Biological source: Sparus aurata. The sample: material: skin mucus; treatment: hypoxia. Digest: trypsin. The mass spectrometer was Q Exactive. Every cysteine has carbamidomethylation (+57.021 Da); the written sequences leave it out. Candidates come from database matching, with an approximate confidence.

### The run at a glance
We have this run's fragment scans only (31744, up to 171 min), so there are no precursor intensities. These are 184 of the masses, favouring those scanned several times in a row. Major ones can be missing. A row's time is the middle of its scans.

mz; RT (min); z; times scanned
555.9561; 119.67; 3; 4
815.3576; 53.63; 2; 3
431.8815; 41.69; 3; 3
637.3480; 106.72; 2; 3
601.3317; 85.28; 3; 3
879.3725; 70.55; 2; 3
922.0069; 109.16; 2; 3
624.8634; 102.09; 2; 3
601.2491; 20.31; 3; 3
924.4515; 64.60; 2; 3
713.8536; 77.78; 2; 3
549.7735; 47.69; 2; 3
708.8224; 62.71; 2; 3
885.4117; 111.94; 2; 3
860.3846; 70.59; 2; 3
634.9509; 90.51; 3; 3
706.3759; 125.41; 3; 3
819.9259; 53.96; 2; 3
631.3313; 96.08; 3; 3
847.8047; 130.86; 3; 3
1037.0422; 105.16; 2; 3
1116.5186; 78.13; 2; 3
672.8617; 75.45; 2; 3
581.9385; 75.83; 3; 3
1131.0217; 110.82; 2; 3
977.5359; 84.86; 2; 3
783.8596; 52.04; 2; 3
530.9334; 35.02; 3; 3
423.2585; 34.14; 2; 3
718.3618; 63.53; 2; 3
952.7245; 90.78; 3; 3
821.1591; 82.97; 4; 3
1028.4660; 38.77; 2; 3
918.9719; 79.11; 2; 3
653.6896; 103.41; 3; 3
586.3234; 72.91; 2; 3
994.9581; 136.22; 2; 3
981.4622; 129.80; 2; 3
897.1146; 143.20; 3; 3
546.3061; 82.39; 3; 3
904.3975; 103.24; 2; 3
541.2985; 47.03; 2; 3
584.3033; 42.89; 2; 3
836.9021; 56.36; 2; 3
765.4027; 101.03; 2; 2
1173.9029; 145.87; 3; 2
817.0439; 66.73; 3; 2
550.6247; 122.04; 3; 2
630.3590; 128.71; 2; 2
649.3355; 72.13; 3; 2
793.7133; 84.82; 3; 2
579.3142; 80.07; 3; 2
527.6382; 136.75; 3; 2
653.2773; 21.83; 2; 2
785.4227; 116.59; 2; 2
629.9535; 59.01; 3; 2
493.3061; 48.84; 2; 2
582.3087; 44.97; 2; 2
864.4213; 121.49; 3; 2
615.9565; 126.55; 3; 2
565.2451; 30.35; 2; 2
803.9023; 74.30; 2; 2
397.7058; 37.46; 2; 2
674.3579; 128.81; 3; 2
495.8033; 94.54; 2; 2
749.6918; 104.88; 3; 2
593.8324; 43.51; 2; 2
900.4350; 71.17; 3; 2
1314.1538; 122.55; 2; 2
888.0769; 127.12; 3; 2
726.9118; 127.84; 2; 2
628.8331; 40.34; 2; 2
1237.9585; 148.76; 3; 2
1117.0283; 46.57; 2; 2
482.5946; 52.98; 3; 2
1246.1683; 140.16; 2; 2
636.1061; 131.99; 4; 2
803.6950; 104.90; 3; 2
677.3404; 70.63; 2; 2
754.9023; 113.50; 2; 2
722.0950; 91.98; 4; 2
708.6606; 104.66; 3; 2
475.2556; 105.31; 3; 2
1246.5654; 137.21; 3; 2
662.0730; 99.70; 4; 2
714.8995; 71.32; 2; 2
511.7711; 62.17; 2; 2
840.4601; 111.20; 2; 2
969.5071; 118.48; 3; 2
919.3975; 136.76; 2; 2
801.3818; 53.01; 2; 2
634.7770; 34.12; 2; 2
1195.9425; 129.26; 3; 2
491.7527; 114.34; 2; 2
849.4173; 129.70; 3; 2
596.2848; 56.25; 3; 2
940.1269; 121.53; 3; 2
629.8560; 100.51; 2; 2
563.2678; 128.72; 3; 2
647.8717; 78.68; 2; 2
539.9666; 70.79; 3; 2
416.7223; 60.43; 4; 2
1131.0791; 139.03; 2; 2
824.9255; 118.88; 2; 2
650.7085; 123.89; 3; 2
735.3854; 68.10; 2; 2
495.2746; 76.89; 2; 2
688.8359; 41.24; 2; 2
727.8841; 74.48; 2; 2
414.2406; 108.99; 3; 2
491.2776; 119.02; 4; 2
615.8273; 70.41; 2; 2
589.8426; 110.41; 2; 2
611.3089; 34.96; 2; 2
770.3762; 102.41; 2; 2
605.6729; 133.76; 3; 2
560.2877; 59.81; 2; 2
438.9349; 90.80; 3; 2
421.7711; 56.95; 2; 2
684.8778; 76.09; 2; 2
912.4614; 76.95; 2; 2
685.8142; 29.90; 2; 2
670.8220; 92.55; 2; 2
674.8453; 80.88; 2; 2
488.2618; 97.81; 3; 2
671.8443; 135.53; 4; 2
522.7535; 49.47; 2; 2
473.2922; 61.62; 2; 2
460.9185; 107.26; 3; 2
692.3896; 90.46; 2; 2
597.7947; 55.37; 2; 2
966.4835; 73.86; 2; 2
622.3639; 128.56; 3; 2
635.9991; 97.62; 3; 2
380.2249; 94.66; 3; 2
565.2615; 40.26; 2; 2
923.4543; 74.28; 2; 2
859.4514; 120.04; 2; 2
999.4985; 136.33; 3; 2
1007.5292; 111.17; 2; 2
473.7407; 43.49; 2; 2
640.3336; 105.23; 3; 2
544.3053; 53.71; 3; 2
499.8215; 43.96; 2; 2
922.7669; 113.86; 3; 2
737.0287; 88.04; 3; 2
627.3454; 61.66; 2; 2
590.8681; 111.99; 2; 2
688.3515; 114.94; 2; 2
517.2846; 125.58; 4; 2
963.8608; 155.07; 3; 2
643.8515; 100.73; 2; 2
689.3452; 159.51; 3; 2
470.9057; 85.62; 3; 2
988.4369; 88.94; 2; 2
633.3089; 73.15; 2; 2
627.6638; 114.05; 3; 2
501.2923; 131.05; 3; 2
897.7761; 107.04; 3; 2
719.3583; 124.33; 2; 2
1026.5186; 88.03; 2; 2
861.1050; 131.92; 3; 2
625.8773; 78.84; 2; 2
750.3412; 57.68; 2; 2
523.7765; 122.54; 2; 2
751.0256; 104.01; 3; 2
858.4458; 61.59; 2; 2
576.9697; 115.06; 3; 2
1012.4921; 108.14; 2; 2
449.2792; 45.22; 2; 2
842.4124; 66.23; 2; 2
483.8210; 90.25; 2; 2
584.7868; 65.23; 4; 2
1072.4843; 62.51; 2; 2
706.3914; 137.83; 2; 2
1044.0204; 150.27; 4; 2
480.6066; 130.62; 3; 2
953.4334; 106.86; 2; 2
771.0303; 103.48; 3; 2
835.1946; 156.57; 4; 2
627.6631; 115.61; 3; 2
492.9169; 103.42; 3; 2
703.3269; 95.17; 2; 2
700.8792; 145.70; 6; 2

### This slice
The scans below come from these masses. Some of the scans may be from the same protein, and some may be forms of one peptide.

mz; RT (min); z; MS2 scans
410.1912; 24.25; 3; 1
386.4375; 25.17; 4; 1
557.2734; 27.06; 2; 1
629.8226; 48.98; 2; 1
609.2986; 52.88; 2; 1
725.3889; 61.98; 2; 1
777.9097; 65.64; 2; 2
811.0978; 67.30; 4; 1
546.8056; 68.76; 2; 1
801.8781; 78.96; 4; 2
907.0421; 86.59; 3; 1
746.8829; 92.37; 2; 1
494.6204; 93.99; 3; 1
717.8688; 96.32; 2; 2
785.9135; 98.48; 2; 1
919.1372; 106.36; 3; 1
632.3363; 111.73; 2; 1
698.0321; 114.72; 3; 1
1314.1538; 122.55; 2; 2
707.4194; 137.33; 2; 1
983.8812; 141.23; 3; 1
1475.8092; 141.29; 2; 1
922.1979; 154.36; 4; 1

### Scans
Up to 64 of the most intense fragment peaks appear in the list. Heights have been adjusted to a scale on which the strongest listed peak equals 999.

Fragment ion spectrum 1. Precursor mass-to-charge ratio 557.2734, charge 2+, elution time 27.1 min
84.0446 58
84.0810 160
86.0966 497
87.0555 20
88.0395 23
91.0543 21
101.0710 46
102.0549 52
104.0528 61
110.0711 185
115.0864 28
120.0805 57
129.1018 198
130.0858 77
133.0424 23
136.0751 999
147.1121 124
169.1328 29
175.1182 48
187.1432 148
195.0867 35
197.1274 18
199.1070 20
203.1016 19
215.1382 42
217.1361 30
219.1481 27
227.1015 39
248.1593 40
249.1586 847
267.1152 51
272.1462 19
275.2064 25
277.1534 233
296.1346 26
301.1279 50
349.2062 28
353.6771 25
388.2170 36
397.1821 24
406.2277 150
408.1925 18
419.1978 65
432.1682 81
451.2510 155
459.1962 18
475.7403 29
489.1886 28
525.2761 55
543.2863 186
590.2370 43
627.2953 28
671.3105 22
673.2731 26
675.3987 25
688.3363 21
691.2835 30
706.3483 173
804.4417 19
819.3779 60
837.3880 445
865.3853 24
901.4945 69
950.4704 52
Peak assignments:
- 147.1121: y1
- 248.1593: y2
- 349.2062: y3
- 406.2277: y4
- 543.2863: y5
- 272.1462: y5^2+
- 706.3483: y6
- 353.6771: y6^2+
- 837.3880: y7
- 419.1978: y7^2+
- 950.4704: y8
- 475.7403: y8^2+
- 277.1534: b2
- 408.1925: b3
- 129.1018: y1-H2O
- 130.0858: y1-NH3
- 388.2170: y4-H2O
- 525.2761: y5-H2O
- 688.3363: y6-H2O
- 819.3779: y7-H2O
- 249.1586: a2
- 195.0867: HG internal
- 203.1016: TT internal
- 296.1346: HGT internal
- 301.1279: YH internal
- 397.1821: HGTT internal
- 432.1682: MYH internal
- 459.1962: YHGT internal
- 489.1886: MYHG internal
- 84.0810: Imm-K-NH3
- 86.0966: Imm-L/I
- 104.0528: Imm-M
- 110.0711: Imm-H
- 136.0751: Imm-Y
Candidate sequences:
1) YIMYHGTTK (99%)
Source protein: a variant or close relative of Grass carp reovirus (GCRV)-induced gene 2i (A0A671XFE0)

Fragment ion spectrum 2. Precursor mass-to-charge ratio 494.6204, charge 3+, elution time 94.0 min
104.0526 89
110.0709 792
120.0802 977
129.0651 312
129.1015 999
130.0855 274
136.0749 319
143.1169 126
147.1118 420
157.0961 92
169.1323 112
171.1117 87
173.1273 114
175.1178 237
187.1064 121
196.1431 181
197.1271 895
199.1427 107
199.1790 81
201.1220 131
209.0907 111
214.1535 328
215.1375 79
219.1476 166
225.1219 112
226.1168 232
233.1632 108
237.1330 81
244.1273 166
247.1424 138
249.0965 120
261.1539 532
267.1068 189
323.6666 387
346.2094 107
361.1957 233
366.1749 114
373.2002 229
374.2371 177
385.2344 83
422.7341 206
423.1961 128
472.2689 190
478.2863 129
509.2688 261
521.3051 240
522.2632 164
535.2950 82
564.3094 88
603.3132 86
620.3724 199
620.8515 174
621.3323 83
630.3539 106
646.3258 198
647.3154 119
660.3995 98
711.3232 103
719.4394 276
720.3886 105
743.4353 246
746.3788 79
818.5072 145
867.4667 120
Peak assignments:
- 147.1118: y1
- 261.1539: y2
- 374.2371: y3
- 521.3051: y4
- 620.3724: y5
- 719.4394: y6
- 818.5072: y7
- 478.2863: y8^2+
- 620.8515: y11^2+
- 129.1015: y1-H2O
- 130.0855: y1-NH3
- 244.1273: y2-NH3
- 225.1219: b2-NH3
- 509.2688: b5-H2O
- 646.3258: b6-H2O
- 647.3154: b6-NH3
- 323.6666: b6-H2O^2+
- 746.3788: b7-NH3
- 373.2002: b7-H2O^2+
- 422.7341: b8-H2O^2+
- 472.2689: b9-H2O^2+
- 214.1535: a2
- 143.1169: IG-CO internal
- 157.0961: GV internal
- 171.1117: IG internal
- 199.1427: VV internal
- 219.1476: VF-CO internal
- 237.1330: HV internal
- 247.1424: VF internal
- 249.0965: EH-H2O internal
- 267.1068: EH internal
- 346.2094: VVF internal
- 366.1749: VEH internal
- 423.1961: GVEH internal
- 110.0709: Imm-H
- 120.0802: Imm-F
Candidate sequences:
1) QIGVEHVVVFINK (99%)
Source protein: Elongation factor Tu (TUFM, A0A671VS84)

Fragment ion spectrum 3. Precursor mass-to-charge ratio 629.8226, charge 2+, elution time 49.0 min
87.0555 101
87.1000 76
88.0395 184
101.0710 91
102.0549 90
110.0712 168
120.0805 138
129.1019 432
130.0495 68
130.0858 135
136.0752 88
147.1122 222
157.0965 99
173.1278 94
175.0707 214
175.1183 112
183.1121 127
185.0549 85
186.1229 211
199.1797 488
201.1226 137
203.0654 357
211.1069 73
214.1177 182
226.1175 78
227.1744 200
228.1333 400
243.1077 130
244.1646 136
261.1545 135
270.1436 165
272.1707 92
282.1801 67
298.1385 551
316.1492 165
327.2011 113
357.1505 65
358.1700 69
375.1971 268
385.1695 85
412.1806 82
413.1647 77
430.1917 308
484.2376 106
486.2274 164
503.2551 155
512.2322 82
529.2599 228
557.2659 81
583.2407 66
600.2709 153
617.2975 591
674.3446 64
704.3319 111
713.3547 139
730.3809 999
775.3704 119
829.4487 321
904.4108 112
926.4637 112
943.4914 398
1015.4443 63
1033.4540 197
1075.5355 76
Peak assignments:
- 147.1122: y1
- 261.1545: y2
- 375.1971: y3
- 503.2551: y4
- 617.2975: y5
- 730.3809: y6
- 829.4487: y7
- 943.4914: y8
- 203.0654: b2
- 316.1492: b3
- 430.1917: b4
- 529.2599: b5
- 129.1019: y1-H2O
- 130.0858: y1-NH3
- 358.1700: y3-NH3
- 486.2274: y4-NH3
- 600.2709: y5-NH3
- 713.3547: y6-NH3
- 926.4637: y8-NH3
- 185.0549: b2-H2O
- 298.1385: b3-H2O
- 412.1806: b4-H2O
- 413.1647: b4-NH3
- 512.2322: b5-NH3
- 88.0395: a1
- 175.0707: a2
- 173.1278: SL-CO internal
- 183.1121: SL-H2O internal
- 186.1229: NV-CO internal
- 201.1226: SL internal
- 214.1177: NV internal
- 228.1333: LN internal
- 243.1077: NQ internal
- 327.2011: LNV internal
- 357.1505: NQN internal
- 87.0555: Imm-N
- 101.0710: Imm-Q
Candidate sequences:
1) DSLNVLNQNNK (99%)
Source protein: Prefoldin subunit 5 (PFDN5, A0A671W2N2)

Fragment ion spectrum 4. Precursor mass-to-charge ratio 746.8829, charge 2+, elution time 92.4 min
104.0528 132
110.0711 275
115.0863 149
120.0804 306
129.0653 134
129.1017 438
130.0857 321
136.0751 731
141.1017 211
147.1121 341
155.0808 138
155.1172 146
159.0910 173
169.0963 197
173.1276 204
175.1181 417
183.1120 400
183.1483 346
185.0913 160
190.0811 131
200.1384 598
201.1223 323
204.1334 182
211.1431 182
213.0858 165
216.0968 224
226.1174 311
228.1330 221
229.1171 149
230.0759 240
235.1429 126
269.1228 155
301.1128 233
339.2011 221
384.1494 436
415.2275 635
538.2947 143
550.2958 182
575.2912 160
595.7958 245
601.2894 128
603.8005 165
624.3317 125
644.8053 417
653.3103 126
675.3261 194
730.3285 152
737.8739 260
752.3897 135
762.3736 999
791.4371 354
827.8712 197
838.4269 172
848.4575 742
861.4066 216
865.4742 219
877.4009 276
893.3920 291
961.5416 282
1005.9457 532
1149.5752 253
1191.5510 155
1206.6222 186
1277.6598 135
Peak assignments:
- 175.1181: y1
- 538.2947: y4
- 791.4371: y7
- 848.4575: y8
- 961.5416: y9
- 1206.6222: y12
- 1277.6598: y13
- 216.0968: b2
- 269.1228: b3-H2O
- 384.1494: b5-NH3
- 737.8739: prec-H2O^2+
- 104.0528: Imm-M
- 136.0751: Imm-Y
Candidate sequences:
1) QSAGGMLGPGVYLSR (99%)
Source protein: a variant or close relative of Grass carp reovirus (GCRV)-induced gene 2i (A0A671XFE0)

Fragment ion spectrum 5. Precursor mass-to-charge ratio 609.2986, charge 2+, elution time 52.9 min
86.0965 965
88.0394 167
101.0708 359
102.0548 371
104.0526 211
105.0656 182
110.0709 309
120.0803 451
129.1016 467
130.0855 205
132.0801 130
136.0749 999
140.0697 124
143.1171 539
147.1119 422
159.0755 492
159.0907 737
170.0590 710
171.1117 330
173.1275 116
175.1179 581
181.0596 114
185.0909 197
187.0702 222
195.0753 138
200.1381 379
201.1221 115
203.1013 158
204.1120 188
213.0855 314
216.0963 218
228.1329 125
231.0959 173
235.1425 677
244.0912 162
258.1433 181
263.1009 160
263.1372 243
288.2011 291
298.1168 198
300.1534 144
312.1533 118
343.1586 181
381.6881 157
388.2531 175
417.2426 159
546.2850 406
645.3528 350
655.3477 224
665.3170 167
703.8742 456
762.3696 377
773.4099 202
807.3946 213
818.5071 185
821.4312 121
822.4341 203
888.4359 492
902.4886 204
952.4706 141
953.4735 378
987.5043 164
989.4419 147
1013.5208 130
Peak assignments:
- 175.1179: y1
- 288.2011: y2
- 417.2426: y3
- 546.2850: y4
- 645.3528: y5
- 773.4099: y6
- 888.4359: y7
- 987.5043: y8
- 231.0959: b2
- 213.0855: b2-H2O
- 312.1533: b3-H2O
- 102.0548: a1
- 203.1013: a2
- 343.1586: VDQ internal
- 86.0965: Imm-L/I
- 88.0394: Imm-D
- 101.0708: Imm-Q
Candidate sequences:
1) ETVDQVEELR (90%)

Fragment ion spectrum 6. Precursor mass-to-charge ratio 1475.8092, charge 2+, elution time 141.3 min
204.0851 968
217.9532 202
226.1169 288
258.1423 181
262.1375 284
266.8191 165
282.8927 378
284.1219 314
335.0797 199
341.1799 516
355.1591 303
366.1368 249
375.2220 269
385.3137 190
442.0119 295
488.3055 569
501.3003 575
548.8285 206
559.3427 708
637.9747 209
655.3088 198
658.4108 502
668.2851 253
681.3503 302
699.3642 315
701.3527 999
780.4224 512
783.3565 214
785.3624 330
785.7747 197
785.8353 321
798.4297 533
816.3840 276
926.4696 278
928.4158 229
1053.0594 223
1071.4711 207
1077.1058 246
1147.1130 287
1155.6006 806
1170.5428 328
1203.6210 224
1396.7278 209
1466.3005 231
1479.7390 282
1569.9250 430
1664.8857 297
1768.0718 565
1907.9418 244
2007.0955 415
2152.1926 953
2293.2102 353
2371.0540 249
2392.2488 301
Peak assignments:
- 262.1375: y2
- 375.2220: y3
- 488.3055: y4
- 559.3427: y5
- 658.4108: y6
- 1569.9250: y15
- 2152.1926: y21
- 699.3642: b8
- 798.4297: b9
- 341.1799: b4-H2O
- 681.3503: b8-H2O
- 780.4224: b9-H2O
- 1466.3005: prec-H2O^2+
- 258.1423: VSA internal
Candidate sequences:
1) GLTSPTAAVPSSPVDRGQVSAITVVALLDK via the M+1 peak (65%)
2) another sequence or form (35%)
Source protein: Caveolae associated protein 2a (CAVIN2, A0A671W2Q9), if the peptide is right

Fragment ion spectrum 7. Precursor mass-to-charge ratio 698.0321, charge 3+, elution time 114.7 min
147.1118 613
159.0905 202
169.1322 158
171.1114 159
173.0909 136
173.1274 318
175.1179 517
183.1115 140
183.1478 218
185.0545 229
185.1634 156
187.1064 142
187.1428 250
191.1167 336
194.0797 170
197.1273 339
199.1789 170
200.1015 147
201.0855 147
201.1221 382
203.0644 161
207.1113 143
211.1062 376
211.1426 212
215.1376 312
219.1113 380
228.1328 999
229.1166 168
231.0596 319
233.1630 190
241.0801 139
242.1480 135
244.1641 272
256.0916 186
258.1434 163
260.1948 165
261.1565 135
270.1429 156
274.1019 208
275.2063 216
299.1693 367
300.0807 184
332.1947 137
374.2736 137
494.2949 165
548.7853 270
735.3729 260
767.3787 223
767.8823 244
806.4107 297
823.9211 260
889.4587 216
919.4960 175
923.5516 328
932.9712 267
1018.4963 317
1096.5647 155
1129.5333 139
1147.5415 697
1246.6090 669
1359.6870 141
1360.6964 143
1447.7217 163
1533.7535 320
Peak assignments:
- 147.1118: y1
- 275.2063: y2
- 374.2736: y3
- 889.4587: y7
- 1018.4963: y8
- 1147.5415: y9
- 1246.6090: y10
- 1359.6870: y11
- 1533.7535: y13
- 767.3787: y13^2+
- 823.9211: y14^2+
- 932.9712: y16^2+
- 228.1328: b2
- 299.1693: b3
- 1129.5333: y9-H2O
- 211.1062: b2-NH3
- 332.1947: AFL internal
- 767.8823: y13^2+ isotope
- 1360.6964: y11 isotope
Candidate sequences:
1) VQAFLSSLVEEEQEEVKK (99%)
Source protein: Family with sequence similarity 114 member A1 (FAM114A1, A0A671TJG7)

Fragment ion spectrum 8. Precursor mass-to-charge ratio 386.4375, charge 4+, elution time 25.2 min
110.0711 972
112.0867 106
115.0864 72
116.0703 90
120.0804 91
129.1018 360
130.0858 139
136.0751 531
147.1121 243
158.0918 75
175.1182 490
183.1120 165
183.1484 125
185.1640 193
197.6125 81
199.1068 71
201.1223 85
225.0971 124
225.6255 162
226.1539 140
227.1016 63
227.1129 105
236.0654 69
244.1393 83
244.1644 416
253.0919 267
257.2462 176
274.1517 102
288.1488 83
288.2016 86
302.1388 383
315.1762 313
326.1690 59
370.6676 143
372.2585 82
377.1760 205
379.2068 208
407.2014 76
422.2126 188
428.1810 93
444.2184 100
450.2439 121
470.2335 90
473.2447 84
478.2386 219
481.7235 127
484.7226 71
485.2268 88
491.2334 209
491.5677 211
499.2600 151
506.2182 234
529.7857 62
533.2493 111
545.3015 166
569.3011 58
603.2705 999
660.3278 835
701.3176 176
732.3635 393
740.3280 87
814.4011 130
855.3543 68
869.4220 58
Peak assignments:
- 175.1182: y1
- 377.1760: y3
- 506.2182: y4
- 603.2705: y5
- 302.1388: y5^2+
- 740.3280: y6
- 370.6676: y6^2+
- 855.3543: y7
- 428.1810: y7^2+
- 484.7226: y8^2+
- 533.2493: y9^2+
- 491.2334: y12^3+
- 315.1762: b3
- 158.0918: b3^2+
- 478.2386: b4
- 288.1488: b5^2+
- 450.2439: a4
- 199.1068: PE-CO internal
- 225.0971: DH-CO internal
- 227.1016: PE internal
- 244.1393: SR internal
- 253.0919: DH internal
- 326.1690: PID internal
- 407.2014: SRY internal
- 110.0711: Imm-H
- 112.0867: Imm-R-NH3
- 136.0751: Imm-Y
- 491.5677: y12^3+ isotope
Candidate sequences:
1) ASRYPIDHPESDR (99%)
Source protein: Grass carp reovirus (GCRV)-induced gene 2i (A0A671XFE0)

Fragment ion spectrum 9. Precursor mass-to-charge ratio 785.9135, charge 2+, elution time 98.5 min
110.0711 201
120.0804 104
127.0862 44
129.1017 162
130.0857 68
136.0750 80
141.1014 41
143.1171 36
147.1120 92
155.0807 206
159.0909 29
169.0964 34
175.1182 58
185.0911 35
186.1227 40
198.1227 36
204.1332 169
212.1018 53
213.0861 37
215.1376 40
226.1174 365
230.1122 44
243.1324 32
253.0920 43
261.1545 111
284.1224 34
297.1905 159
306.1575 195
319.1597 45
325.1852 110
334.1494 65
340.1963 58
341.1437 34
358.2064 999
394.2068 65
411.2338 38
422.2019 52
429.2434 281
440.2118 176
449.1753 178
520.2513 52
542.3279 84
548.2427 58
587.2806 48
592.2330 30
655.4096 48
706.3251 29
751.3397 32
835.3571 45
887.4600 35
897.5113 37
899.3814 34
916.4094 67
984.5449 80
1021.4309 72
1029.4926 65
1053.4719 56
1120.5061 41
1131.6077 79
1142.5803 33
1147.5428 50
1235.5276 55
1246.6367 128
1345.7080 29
Peak assignments: none
Candidate sequences: unidentified

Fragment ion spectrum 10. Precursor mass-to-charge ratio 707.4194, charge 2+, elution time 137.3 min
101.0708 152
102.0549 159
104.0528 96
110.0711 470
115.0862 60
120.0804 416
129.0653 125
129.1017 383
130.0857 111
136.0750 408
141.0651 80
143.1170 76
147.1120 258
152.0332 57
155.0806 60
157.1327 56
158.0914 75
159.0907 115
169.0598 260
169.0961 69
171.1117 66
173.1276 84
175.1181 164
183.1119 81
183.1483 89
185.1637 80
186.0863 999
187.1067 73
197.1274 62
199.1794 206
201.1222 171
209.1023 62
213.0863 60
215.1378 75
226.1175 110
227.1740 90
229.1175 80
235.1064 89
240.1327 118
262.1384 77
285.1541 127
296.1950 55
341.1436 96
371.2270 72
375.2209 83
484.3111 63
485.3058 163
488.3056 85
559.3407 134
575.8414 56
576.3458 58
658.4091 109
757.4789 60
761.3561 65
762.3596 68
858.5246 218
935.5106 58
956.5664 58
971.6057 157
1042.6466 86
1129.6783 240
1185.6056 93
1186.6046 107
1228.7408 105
Peak assignments:
- 147.1120: y1
- 262.1384: y2
- 375.2209: y3
- 488.3056: y4
- 559.3407: y5
- 658.4091: y6
- 757.4789: y7
- 858.5246: y8
- 971.6057: y9
- 1042.6466: y10
- 1129.6783: y11
- 1228.7408: y12
- 186.0863: b2
- 285.1541: b3
- 129.1017: y1-H2O
- 130.0857: y1-NH3
- 169.0598: b2-NH3
- 158.0914: a2
- 371.2270: VSAI internal
- 101.0708: Imm-Q
Candidate sequences:
1) GQVSAITVVALLDK (99%)
Source protein: Caveolae associated protein 2a (CAVIN2, A0A671W2Q9)

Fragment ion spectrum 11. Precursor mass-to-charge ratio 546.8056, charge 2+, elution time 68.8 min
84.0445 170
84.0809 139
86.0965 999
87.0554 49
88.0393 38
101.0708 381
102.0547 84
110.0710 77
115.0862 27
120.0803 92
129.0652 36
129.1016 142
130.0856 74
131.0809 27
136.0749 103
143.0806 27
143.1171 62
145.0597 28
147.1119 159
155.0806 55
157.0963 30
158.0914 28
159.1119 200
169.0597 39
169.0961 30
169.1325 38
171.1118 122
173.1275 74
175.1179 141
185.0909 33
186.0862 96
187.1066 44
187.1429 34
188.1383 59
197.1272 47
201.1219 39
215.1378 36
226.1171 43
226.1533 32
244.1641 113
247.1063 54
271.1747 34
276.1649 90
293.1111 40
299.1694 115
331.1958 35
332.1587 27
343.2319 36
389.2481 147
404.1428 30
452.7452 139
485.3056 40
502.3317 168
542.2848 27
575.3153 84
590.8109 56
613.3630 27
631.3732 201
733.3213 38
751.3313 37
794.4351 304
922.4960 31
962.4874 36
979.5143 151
Peak assignments:
- 175.1179: y1
- 276.1649: y2
- 389.2481: y3
- 502.3317: y4
- 631.3732: y5
- 794.4351: y6
- 922.4960: y7
- 979.5143: y8
- 171.1118: b2
- 299.1694: b3
- 158.0914: y1-NH3
- 485.3056: y4-NH3
- 613.3630: y5-H2O
- 452.7452: y7-H2O^2+
- 962.4874: y8-NH3
- 143.1171: a2
- 271.1747: a3
- 186.0862: GQ internal
- 187.1429: LT-CO internal
- 197.1272: LT-H2O internal
- 215.1378: LT internal
- 293.1111: YE internal
- 84.0445: Imm-E-H2O
- 86.0965: Imm-L/I
- 101.0708: Imm-Q
- 102.0547: Imm-E
- 136.0749: Imm-Y
Candidate sequences:
1) LGQYEILTR (99%)
Source protein: Inter-alpha-trypsin inhibitor heavy chain H3 (ITIH3, A0A671VC43)

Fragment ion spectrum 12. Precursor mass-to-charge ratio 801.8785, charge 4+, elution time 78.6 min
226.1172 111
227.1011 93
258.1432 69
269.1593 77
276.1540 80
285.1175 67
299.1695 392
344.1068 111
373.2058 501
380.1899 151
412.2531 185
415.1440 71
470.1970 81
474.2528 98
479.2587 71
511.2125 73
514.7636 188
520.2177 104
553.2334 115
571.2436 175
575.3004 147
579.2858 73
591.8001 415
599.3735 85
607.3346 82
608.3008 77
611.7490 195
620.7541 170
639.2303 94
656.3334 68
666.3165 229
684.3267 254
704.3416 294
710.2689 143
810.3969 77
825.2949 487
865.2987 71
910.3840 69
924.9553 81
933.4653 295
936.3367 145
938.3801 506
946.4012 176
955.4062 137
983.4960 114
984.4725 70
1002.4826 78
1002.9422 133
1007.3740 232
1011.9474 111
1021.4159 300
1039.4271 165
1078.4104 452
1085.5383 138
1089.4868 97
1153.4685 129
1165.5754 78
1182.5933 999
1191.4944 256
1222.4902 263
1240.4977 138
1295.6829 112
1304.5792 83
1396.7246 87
Peak assignments:
- 276.1540: y2
- 373.2058: y3
- 474.2528: y4
- 575.3004: y5
- 704.3416: y6
- 514.7636: y9^2+
- 1085.5383: y10
- 1182.5933: y11
- 591.8001: y11^2+
- 1295.6829: y12
- 1396.7246: y13
- 933.4653: y18^2+
- 344.1068: b3
- 415.1440: b4
- 639.2303: b6
- 710.2689: b7
- 825.2949: b8
- 938.3801: b9
- 1039.4271: b10
- 520.2177: b10^2+
- 1153.4685: b11
- 1240.4977: b12
- 620.7541: b12^2+
- 955.4062: b19^2+
- 1011.9474: b20^2+
- 258.1432: y2-H2O
- 1165.5754: y11-NH3
- 924.9553: y18-NH3^2+
- 1021.4159: b10-H2O
- 511.2125: b10-H2O^2+
- 1222.4902: b12-H2O
- 611.7490: b12-H2O^2+
- 946.4012: b19-H2O^2+
- 1002.9422: b20-H2O^2+
- 910.3840: a9
- 226.1172: PQ internal
- 227.1011: PE internal
- 380.1899: PGPQ internal
- 479.2587: PGPQV internal
- 608.3008: PGPQVE internal
Candidate sequences:
1) [Acetyl]-ADDASHADLTNSVSGSTHTIPGPQVETTPEK (99%)
Source protein: Caveolae associated protein 2a (CAVIN2, A0A671W2Q9)

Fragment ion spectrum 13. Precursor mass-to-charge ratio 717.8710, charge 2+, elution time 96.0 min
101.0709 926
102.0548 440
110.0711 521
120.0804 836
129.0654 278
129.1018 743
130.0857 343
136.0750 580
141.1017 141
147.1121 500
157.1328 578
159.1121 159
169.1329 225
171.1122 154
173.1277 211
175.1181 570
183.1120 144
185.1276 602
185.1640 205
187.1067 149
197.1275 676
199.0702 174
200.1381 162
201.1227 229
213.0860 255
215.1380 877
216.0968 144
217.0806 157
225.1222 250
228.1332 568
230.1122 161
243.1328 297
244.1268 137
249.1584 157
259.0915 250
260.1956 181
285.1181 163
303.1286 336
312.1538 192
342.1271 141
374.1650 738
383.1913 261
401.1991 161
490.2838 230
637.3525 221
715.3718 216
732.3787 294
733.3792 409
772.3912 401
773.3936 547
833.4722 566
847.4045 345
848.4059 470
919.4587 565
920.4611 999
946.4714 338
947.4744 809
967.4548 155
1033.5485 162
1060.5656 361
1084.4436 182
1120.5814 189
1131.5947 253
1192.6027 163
Peak assignments:
- 147.1121: y1
- 260.1956: y2
- 490.2838: y4
- 637.3525: y5
- 833.4722: y7
- 1192.6027: y10
- 243.1328: b2
- 129.1018: y1-H2O
- 130.0857: y1-NH3
- 225.1222: b2-H2O
- 102.0548: a1
- 215.1380: a2
- 120.0804: Imm-F
Candidate sequences:
1) EIEETPVFTELK (99%)
Source protein: DNA/RNA-binding protein KIN17 (KIN, A0A671XV91)

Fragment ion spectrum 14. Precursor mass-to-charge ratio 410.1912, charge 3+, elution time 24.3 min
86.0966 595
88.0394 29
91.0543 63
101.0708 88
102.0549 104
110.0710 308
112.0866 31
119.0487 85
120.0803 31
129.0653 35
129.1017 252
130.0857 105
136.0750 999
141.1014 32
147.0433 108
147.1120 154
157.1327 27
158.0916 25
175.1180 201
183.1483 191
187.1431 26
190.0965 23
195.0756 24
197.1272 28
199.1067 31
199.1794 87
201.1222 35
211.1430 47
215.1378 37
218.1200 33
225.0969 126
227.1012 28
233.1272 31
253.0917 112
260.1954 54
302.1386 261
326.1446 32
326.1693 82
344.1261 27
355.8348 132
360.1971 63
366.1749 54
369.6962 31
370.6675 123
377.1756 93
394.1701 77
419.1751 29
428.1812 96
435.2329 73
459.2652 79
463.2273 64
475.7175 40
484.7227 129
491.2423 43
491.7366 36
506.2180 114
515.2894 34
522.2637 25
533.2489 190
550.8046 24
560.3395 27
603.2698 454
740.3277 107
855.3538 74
Against scan 8, the neutral mass is about 314.17 Da lighter. Recurring here: that scan's y5, y5^2+, y6, y6^2+, y7, y7^2+, y8^2+ and y9^2+.
Peak assignments:
- 175.1180: y1
- 377.1756: y3
- 506.2180: y4
- 603.2698: y5
- 302.1386: y5^2+
- 740.3277: y6
- 370.6675: y6^2+
- 855.3538: y7
- 428.1812: y7^2+
- 484.7227: y8^2+
- 533.2489: y9^2+
- 355.8348: y9^3+
- 158.0916: y1-NH3
- 419.1751: y7-H2O^2+
- 475.7175: y8-H2O^2+
- 233.1272: a2
- 183.1483: PI-CO internal
- 199.1067: PE-CO internal
- 211.1430: PI internal
- 225.0969: DH-CO internal
- 227.1012: PE internal
- 253.0917: DH internal
- 326.1693: PID internal
- 366.1749: IDH internal
- 463.2273: PIDH internal
- 86.0966: Imm-L/I
- 88.0394: Imm-D
- 102.0549: Imm-E
- 110.0710: Imm-H
- 112.0866: Imm-R-NH3
- 136.0750: Imm-Y
Candidate sequences:
1) YPIDHPESDR (99%)
Source protein: Grass carp reovirus (GCRV)-induced gene 2i (A0A671XFE0)

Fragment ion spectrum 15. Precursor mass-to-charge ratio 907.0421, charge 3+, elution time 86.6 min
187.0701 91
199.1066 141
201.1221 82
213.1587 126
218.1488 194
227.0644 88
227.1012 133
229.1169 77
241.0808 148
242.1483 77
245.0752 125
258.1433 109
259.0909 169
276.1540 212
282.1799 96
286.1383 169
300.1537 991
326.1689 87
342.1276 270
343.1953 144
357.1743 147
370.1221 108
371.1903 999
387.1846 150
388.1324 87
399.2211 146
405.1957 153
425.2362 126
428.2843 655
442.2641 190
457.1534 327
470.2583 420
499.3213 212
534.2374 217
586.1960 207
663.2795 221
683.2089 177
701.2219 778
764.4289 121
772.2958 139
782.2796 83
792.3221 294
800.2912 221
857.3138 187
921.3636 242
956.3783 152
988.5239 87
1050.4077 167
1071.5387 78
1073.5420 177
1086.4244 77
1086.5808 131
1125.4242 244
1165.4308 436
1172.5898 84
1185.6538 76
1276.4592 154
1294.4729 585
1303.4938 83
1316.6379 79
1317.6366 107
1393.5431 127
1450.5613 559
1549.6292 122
Peak assignments:
- 276.1540: y2
- 405.1957: y3
- 534.2374: y4
- 663.2795: y5
- 792.3221: y6
- 921.3636: y7
- 1050.4077: y8
- 1165.4308: y9
- 1294.4729: y10
- 1393.5431: y11
- 1450.5613: y12
- 1549.6292: y13
- 1125.4242: y19^2+
- 187.0701: b2
- 300.1537: b3
- 371.1903: b4
- 470.2583: b5
- 258.1433: y2-H2O
- 387.1846: y3-H2O
- 1276.4592: y10-H2O
- 343.1953: a4
- 442.2641: a5
- 199.1066: PE-CO internal
- 201.1221: DL-CO internal
- 227.0644: ED-H2O internal
- 227.1012: PE internal
- 229.1169: DL internal
- 241.0808: EE-H2O internal
- 245.0752: ED internal
- 259.0909: EE internal
- 286.1383: GVE internal
- 326.1689: VPE internal
- 342.1276: PED internal
- 370.1221: EEE-H2O internal
- 388.1324: EEE internal
- 399.2211: DLAV internal
- 457.1534: PEDD internal
- 586.1960: PEDDE internal
- 701.2219: PEDDED internal
Candidate sequences:
1) ADLAVPEDDEDVGVEDEEEEEEEK (99%)
Source protein: Caveolae associated protein 2a (CAVIN2, A0A671W2Q9)

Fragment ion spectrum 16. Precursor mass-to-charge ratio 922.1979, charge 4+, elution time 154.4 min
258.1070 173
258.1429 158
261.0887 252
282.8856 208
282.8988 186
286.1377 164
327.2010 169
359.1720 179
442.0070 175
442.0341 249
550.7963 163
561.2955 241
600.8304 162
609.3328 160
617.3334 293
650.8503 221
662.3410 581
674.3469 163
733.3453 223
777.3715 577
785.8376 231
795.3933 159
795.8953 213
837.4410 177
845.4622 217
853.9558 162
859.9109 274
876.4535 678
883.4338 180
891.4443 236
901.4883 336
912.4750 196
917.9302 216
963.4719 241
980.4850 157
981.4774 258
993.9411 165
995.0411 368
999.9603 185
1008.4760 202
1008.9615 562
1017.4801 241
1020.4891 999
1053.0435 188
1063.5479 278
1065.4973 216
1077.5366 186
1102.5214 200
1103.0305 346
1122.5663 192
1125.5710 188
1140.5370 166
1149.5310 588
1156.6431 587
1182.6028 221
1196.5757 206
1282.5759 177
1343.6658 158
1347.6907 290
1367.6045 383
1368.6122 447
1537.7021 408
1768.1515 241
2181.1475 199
Peak assignments: none
Candidate sequences: not identified

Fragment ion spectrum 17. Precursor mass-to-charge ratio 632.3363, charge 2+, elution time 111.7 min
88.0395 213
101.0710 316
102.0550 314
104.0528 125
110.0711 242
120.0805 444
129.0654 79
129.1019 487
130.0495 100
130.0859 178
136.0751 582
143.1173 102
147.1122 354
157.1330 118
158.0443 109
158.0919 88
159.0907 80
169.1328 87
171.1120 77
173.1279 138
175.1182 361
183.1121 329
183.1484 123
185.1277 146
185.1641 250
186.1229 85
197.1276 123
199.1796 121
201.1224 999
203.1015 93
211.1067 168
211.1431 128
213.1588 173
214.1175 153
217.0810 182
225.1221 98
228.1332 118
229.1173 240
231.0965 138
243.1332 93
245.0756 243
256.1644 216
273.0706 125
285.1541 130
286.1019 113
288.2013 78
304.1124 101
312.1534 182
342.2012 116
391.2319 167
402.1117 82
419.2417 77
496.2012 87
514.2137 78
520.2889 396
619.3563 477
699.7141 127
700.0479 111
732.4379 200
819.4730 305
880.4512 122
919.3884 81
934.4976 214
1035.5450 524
Peak assignments:
- 175.1182: y1
- 288.2013: y2
- 419.2417: y3
- 520.2889: y4
- 619.3563: y5
- 732.4379: y6
- 819.4730: y7
- 934.4976: y8
- 1035.5450: y9
- 229.1173: b2
- 158.0919: y1-NH3
- 211.1067: b2-H2O
- 312.1534: b3-H2O
- 514.2137: b5-H2O
- 102.0550: a1
- 201.1224: a2
- 286.1019: TDS-H2O internal
- 304.1124: TDS internal
- 88.0395: Imm-D
- 104.0528: Imm-M
Candidate sequences:
1) EVTDSLVTMLR (99%)
Source protein: MORC family CW-type zinc finger 2 (MORC2, A0A671YGZ6)

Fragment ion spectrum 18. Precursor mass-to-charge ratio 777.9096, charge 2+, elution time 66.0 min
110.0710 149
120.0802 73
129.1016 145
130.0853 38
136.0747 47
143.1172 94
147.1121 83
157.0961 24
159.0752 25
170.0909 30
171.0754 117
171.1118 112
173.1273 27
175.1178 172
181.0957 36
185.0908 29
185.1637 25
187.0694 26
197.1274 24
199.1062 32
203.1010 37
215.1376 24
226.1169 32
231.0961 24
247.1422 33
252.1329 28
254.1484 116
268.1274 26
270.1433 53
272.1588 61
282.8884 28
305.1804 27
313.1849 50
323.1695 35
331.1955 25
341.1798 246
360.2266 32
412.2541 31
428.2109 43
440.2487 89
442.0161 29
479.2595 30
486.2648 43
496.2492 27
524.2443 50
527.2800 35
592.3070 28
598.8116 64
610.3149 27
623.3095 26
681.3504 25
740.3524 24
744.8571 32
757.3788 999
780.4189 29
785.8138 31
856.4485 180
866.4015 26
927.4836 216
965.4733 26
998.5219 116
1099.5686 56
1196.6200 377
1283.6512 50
Peak assignments:
- 175.1178: y1
- 486.2648: y4
- 757.3788: y7
- 856.4485: y8
- 927.4836: y9
- 998.5219: y10
- 1099.5686: y11
- 1196.6200: y12
- 598.8116: y12^2+
- 1283.6512: y13
- 171.1118: b2
- 272.1588: b3
- 740.3524: y7-NH3
- 254.1484: b3-H2O
- 341.1798: b4-H2O
- 610.3149: b7-H2O
- 681.3504: b8-H2O
- 780.4189: b9-H2O
- 143.1172: a2
- 157.0961: SP-CO internal
- 181.0957: PT-H2O internal
- 185.0908: SP internal
- 197.1274: VP internal
- 199.1062: PT internal
- 215.1376: LT internal
- 252.1329: PTA-H2O internal
- 270.1433: PTA internal
- 440.2487: PTAAV internal
Candidate sequences:
1) GLTSPTAAVPSSPVDR (99%)
Source protein: Caveolae associated protein 2a (CAVIN2, A0A671W2Q9)

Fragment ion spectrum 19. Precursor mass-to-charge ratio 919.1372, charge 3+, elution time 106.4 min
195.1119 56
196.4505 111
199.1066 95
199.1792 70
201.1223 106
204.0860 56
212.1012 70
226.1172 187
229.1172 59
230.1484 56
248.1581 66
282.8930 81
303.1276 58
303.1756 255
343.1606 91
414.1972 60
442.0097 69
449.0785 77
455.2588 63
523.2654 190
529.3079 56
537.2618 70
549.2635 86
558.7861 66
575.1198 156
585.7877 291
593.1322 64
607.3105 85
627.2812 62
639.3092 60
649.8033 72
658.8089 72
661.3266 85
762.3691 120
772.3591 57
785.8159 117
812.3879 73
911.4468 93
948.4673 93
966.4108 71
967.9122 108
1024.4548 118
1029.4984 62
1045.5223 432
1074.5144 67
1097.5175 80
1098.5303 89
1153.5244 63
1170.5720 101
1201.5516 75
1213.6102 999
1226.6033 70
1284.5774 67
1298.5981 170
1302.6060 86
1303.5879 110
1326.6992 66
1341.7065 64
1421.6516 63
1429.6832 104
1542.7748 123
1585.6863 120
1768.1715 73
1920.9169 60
Peak assignments:
- 303.1756: y3
- 661.3266: y7
- 762.3691: y8
- 948.4673: y10
- 1045.5223: y11
- 523.2654: y11^2+
- 558.7861: y12^2+
- 1213.6102: y13
- 607.3105: y13^2+
- 1326.6992: y14
- 230.1484: b2
- 455.2588: b4
- 1029.4984: b9
- 658.8089: b12^2+
- 1429.6832: b13
- 1542.7748: b14
- 1298.5981: b12-H2O
- 649.8033: b12-H2O^2+
- 199.1066: TP internal
- 201.1223: SI internal
- 226.1172: PQ internal
- 343.1606: VDGA internal
Candidate sequences:
1) KTPQPSQFDAESILPAPSVTGSVDGAR (90%)
Source protein: Caveolae associated protein 2a (CAVIN2, A0A671W2Q9)

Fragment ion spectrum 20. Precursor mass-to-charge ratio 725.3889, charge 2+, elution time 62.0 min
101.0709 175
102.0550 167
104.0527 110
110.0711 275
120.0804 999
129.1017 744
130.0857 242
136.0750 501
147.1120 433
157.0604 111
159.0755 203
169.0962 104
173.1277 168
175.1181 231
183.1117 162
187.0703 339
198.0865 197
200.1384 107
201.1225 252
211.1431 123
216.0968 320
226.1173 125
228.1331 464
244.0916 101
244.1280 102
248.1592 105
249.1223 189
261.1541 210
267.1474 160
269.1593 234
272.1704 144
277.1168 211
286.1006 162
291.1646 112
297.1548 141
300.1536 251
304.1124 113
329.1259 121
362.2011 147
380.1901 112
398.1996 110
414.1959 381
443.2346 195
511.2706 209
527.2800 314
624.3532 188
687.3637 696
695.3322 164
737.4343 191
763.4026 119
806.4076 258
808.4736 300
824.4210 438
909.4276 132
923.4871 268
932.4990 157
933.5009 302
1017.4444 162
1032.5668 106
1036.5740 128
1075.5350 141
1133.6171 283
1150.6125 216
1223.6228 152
Peak assignments:
- 147.1120: y1
- 261.1541: y2
- 362.2011: y3
- 687.3637: y6
- 824.4210: y7
- 923.4871: y8
- 1036.5740: y9
- 1150.6125: y10
- 187.0703: b2
- 300.1536: b3
- 414.1959: b4
- 527.2800: b5
- 763.4026: b7
- 129.1017: y1-H2O
- 130.0857: y1-NH3
- 244.1280: y2-NH3
- 806.4076: y7-H2O
- 159.0755: a2
- 102.0550: Imm-E
- 110.0711: Imm-H
Candidate sequences:
1) DALNLVHPEVTNK (99%)
Source protein: Arsenite methyltransferase (zgc:153372, A0A671XKW9)

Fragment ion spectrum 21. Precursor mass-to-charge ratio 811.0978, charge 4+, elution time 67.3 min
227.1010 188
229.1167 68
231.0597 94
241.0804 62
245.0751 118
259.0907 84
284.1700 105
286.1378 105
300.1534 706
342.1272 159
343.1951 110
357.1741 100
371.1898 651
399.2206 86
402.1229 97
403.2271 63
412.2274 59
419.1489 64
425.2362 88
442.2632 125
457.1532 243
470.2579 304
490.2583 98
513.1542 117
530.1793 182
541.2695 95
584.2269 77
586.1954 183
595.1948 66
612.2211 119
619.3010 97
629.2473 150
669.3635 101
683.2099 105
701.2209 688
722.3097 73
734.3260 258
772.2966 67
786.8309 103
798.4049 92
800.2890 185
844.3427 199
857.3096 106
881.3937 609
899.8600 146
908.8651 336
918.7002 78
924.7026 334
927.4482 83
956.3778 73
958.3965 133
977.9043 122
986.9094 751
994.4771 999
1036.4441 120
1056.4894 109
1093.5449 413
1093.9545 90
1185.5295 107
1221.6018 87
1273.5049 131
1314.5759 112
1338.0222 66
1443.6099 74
Relative to scan 15, the neutral mass is about 522.26 Da heavier. Recurring here: scan 15's b3, b4 and b5. Moved by the same mass: scan 15's y2 to 798.4049 (y6 here), y3 to 927.4482 (y7 here), y4 to 1056.4894 (y8 here), y5 to 1185.5295 (y9 here), y6 to 1314.5759 (y10 here).
Peak assignments:
- 284.1700: y2
- 412.2274: y3
- 541.2695: y4
- 669.3635: y5
- 798.4049: y6
- 927.4482: y7
- 1056.4894: y8
- 1185.5295: y9
- 1314.5759: y10
- 1443.6099: y11
- 722.3097: y11^2+
- 786.8309: y12^2+
- 844.3427: y13^2+
- 908.8651: y14^2+
- 958.3965: y15^2+
- 986.9094: y16^2+
- 1036.4441: y17^2+
- 1093.9545: y18^2+
- 1273.5049: y21^2+
- 1338.0222: y22^2+
- 924.7026: y23^3+
- 300.1534: b3
- 371.1898: b4
- 470.2579: b5
- 899.8600: y14-H2O^2+
- 977.9043: y16-H2O^2+
- 343.1951: a4
- 442.2632: a5
- 227.1010: PE internal
- 229.1167: DL internal
- 241.0804: EE-H2O internal
- 245.0751: ED internal
- 259.0907: EE internal
- 286.1378: GVE internal
- 342.1272: PED internal
- 399.2206: DLAV internal
- 457.1532: PEDD internal
- 586.1954: PEDDE internal
- 701.2209: PEDDED internal
Candidate sequences:
1) ADLAVPEDDEDVGVEDEEEEEEEKEQHK (99%)
Source protein: Caveolae associated protein 2a (CAVIN2, A0A671W2Q9)
Probably mixed in: DDGNQVLFDESGQAK, charge 2, m/z 811.87; its peaks: b2 231.0597, b4 402.1229, y4 403.2271, y5 490.2583, b5 530.1793, y6 619.3010, b6 629.2473, y7 734.3260, y8 881.3937, y9 994.4771, y10 1093.5449, y11 1221.6018

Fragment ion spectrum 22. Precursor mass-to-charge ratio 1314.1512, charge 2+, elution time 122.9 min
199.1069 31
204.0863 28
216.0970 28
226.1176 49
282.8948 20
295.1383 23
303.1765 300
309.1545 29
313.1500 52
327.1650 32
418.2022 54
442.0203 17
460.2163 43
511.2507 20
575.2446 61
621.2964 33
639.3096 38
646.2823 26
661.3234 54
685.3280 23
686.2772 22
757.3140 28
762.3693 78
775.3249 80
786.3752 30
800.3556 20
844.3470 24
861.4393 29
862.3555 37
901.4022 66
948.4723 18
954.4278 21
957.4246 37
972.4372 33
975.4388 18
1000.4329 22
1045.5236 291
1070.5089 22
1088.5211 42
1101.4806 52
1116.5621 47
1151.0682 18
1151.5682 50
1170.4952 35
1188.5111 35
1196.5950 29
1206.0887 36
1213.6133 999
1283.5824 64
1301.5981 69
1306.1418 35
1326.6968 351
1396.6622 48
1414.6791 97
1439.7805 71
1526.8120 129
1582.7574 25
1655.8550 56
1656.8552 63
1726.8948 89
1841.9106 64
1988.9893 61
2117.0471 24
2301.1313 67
Relative to scan 19, the neutral mass is about 128.10 Da lighter. Shared peaks include that scan's y3, y7, y8, y10, y11, y13 and y14. Shifted by that mass: scan 19's b4 to 327.1650 (b3 here), b9 to 901.4022 (b8 here), b13 to 1301.5981 (b12 here), b14 to 1414.6791 (b13 here).
Peak assignments:
- 303.1765: y3
- 418.2022: y4
- 661.3234: y7
- 762.3693: y8
- 861.4393: y9
- 948.4723: y10
- 1045.5236: y11
- 1116.5621: y12
- 1213.6133: y13
- 1326.6968: y14
- 1439.7805: y15
- 1526.8120: y16
- 1655.8550: y17
- 1726.8948: y18
- 1841.9106: y19
- 1988.9893: y20
- 2117.0471: y21
- 2301.1313: y23
- 1151.0682: y23^2+
- 199.1069: b2
- 327.1650: b3
- 511.2507: b5
- 639.3096: b6
- 786.3752: b7
- 901.4022: b8
- 972.4372: b9
- 1101.4806: b10
- 1188.5111: b11
- 1301.5981: b12
- 1414.6791: b13
- 1582.7574: b15
- 1196.5950: y13-NH3
- 1206.0887: y24-H2O^2+
- 309.1545: b3-H2O
- 621.2964: b6-H2O
- 954.4278: b9-H2O
- 1170.4952: b11-H2O
- 1283.5824: b12-H2O
- 1396.6622: b13-H2O
- 216.0970: SQ internal
- 226.1176: PQ internal
- 295.1383: QPS-H2O internal
- 313.1500: QPS internal
- 460.2163: PSQF internal
- 575.2446: PSQFD internal
- 646.2823: PSQFDA internal
- 685.3280: PQPSQF internal
- 1656.8552: y17 isotope
Candidate sequences:
1) TPQPSQFDAESILPAPSVTGSVDGAR (99%)
Source protein: Caveolae associated protein 2a (CAVIN2, A0A671W2Q9)

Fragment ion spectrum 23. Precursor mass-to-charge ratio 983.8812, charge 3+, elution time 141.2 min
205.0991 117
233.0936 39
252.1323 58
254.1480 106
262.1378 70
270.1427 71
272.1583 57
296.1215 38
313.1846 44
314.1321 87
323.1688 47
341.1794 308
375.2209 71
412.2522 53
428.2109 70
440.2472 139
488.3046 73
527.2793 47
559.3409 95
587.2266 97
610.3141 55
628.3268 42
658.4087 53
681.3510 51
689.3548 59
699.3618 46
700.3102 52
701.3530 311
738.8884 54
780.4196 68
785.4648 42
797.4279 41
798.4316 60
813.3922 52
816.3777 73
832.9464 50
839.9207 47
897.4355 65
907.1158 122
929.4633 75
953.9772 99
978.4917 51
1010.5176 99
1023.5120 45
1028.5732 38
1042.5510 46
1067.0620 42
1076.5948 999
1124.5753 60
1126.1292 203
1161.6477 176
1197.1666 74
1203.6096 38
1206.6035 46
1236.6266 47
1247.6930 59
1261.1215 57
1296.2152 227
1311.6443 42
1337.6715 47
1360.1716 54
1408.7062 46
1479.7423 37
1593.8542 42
Against scan 10, the neutral mass is about 1535.80 Da heavier. The peaks in common include that scan's y2, y3, y4, y5 and y6.
Peak assignments:
- 262.1378: y2
- 375.2209: y3
- 488.3046: y4
- 559.3409: y5
- 658.4087: y6
- 785.4648: y15^2+
- 1076.5948: y21^2+
- 1126.1292: y22^2+
- 1161.6477: y23^2+
- 1197.1666: y24^2+
- 1247.6930: y25^2+
- 1296.2152: y26^2+
- 272.1583: b3
- 628.3268: b7
- 699.3618: b8
- 798.4316: b9
- 254.1480: b3-H2O
- 341.1794: b4-H2O
- 610.3141: b7-H2O
- 681.3510: b8-H2O
- 780.4196: b9-H2O
- 252.1323: PTA-H2O internal
- 270.1427: PTA internal
- 440.2472: PTAAV internal
Candidate sequences:
1) GLTSPTAAVPSSPVDRGQVSAITVVALLDK (90%)
Source protein: Caveolae associated protein 2a (CAVIN2, A0A671W2Q9)

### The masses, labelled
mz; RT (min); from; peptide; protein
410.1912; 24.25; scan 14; YPIDHPESDR; Grass carp reovirus (GCRV)-induced gene 2i (A0A671XFE0)
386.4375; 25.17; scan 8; ASRYPIDHPESDR; Grass carp reovirus (GCRV)-induced gene 2i (A0A671XFE0)
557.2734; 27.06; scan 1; YIMYHGTTK; a variant or close relative of Grass carp reovirus (GCRV)-induced gene 2i (A0A671XFE0)
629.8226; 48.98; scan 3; DSLNVLNQNNK; PFDN5
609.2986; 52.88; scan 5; ETVDQVEELR; -
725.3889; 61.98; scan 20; DALNLVHPEVTNK; Arsenite methyltransferase (A0A671XKW9)
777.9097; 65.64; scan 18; GLTSPTAAVPSSPVDR; CAVIN2
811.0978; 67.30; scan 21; ADLAVPEDDEDVGVEDEEEEEEEKEQHK; CAVIN2
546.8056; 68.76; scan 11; LGQYEILTR; ITIH3
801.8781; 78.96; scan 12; [Acetyl]-ADDASHADLTNSVSGSTHTIPGPQVETTPEK; CAVIN2
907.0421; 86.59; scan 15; ADLAVPEDDEDVGVEDEEEEEEEK; CAVIN2
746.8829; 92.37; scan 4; QSAGGMLGPGVYLSR; a variant or close relative of Grass carp reovirus (GCRV)-induced gene 2i (A0A671XFE0)
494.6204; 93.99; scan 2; QIGVEHVVVFINK; TUFM
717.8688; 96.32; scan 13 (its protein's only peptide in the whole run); EIEETPVFTELK; KIN (rests on one peptide)
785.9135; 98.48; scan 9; unknown; -
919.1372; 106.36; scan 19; KTPQPSQFDAESILPAPSVTGSVDGAR; CAVIN2
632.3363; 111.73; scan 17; EVTDSLVTMLR; MORC2
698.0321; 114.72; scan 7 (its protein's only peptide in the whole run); VQAFLSSLVEEEQEEVKK; FAM114A1 (rests on one peptide)
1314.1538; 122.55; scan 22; TPQPSQFDAESILPAPSVTGSVDGAR; CAVIN2
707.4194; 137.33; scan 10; GQVSAITVVALLDK; CAVIN2
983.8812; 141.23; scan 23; GLTSPTAAVPSSPVDRGQVSAITVVALLDK; CAVIN2
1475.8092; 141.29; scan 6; GLTSPTAAVPSSPVDRGQVSAITVVALLDK via the M+1 peak (uncertain); CAVIN2, if the peptide is right
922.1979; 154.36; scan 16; unknown; -

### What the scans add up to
- Scans 1, 4, 8 and 14: 4 peptides of Grass carp reovirus (GCRV)-induced gene 2i (A0A671XFE0) or of its close relatives.
- Scans 10, 12, 15, 18, 19, 21, 22 and 23: 8 peptides of Caveolae associated protein 2a (CAVIN2, A0A671W2Q9). These scans cover residues 2-32, 60-89, 202-228 and 423-450 of its 503 residues. Scan 6 may belong here too.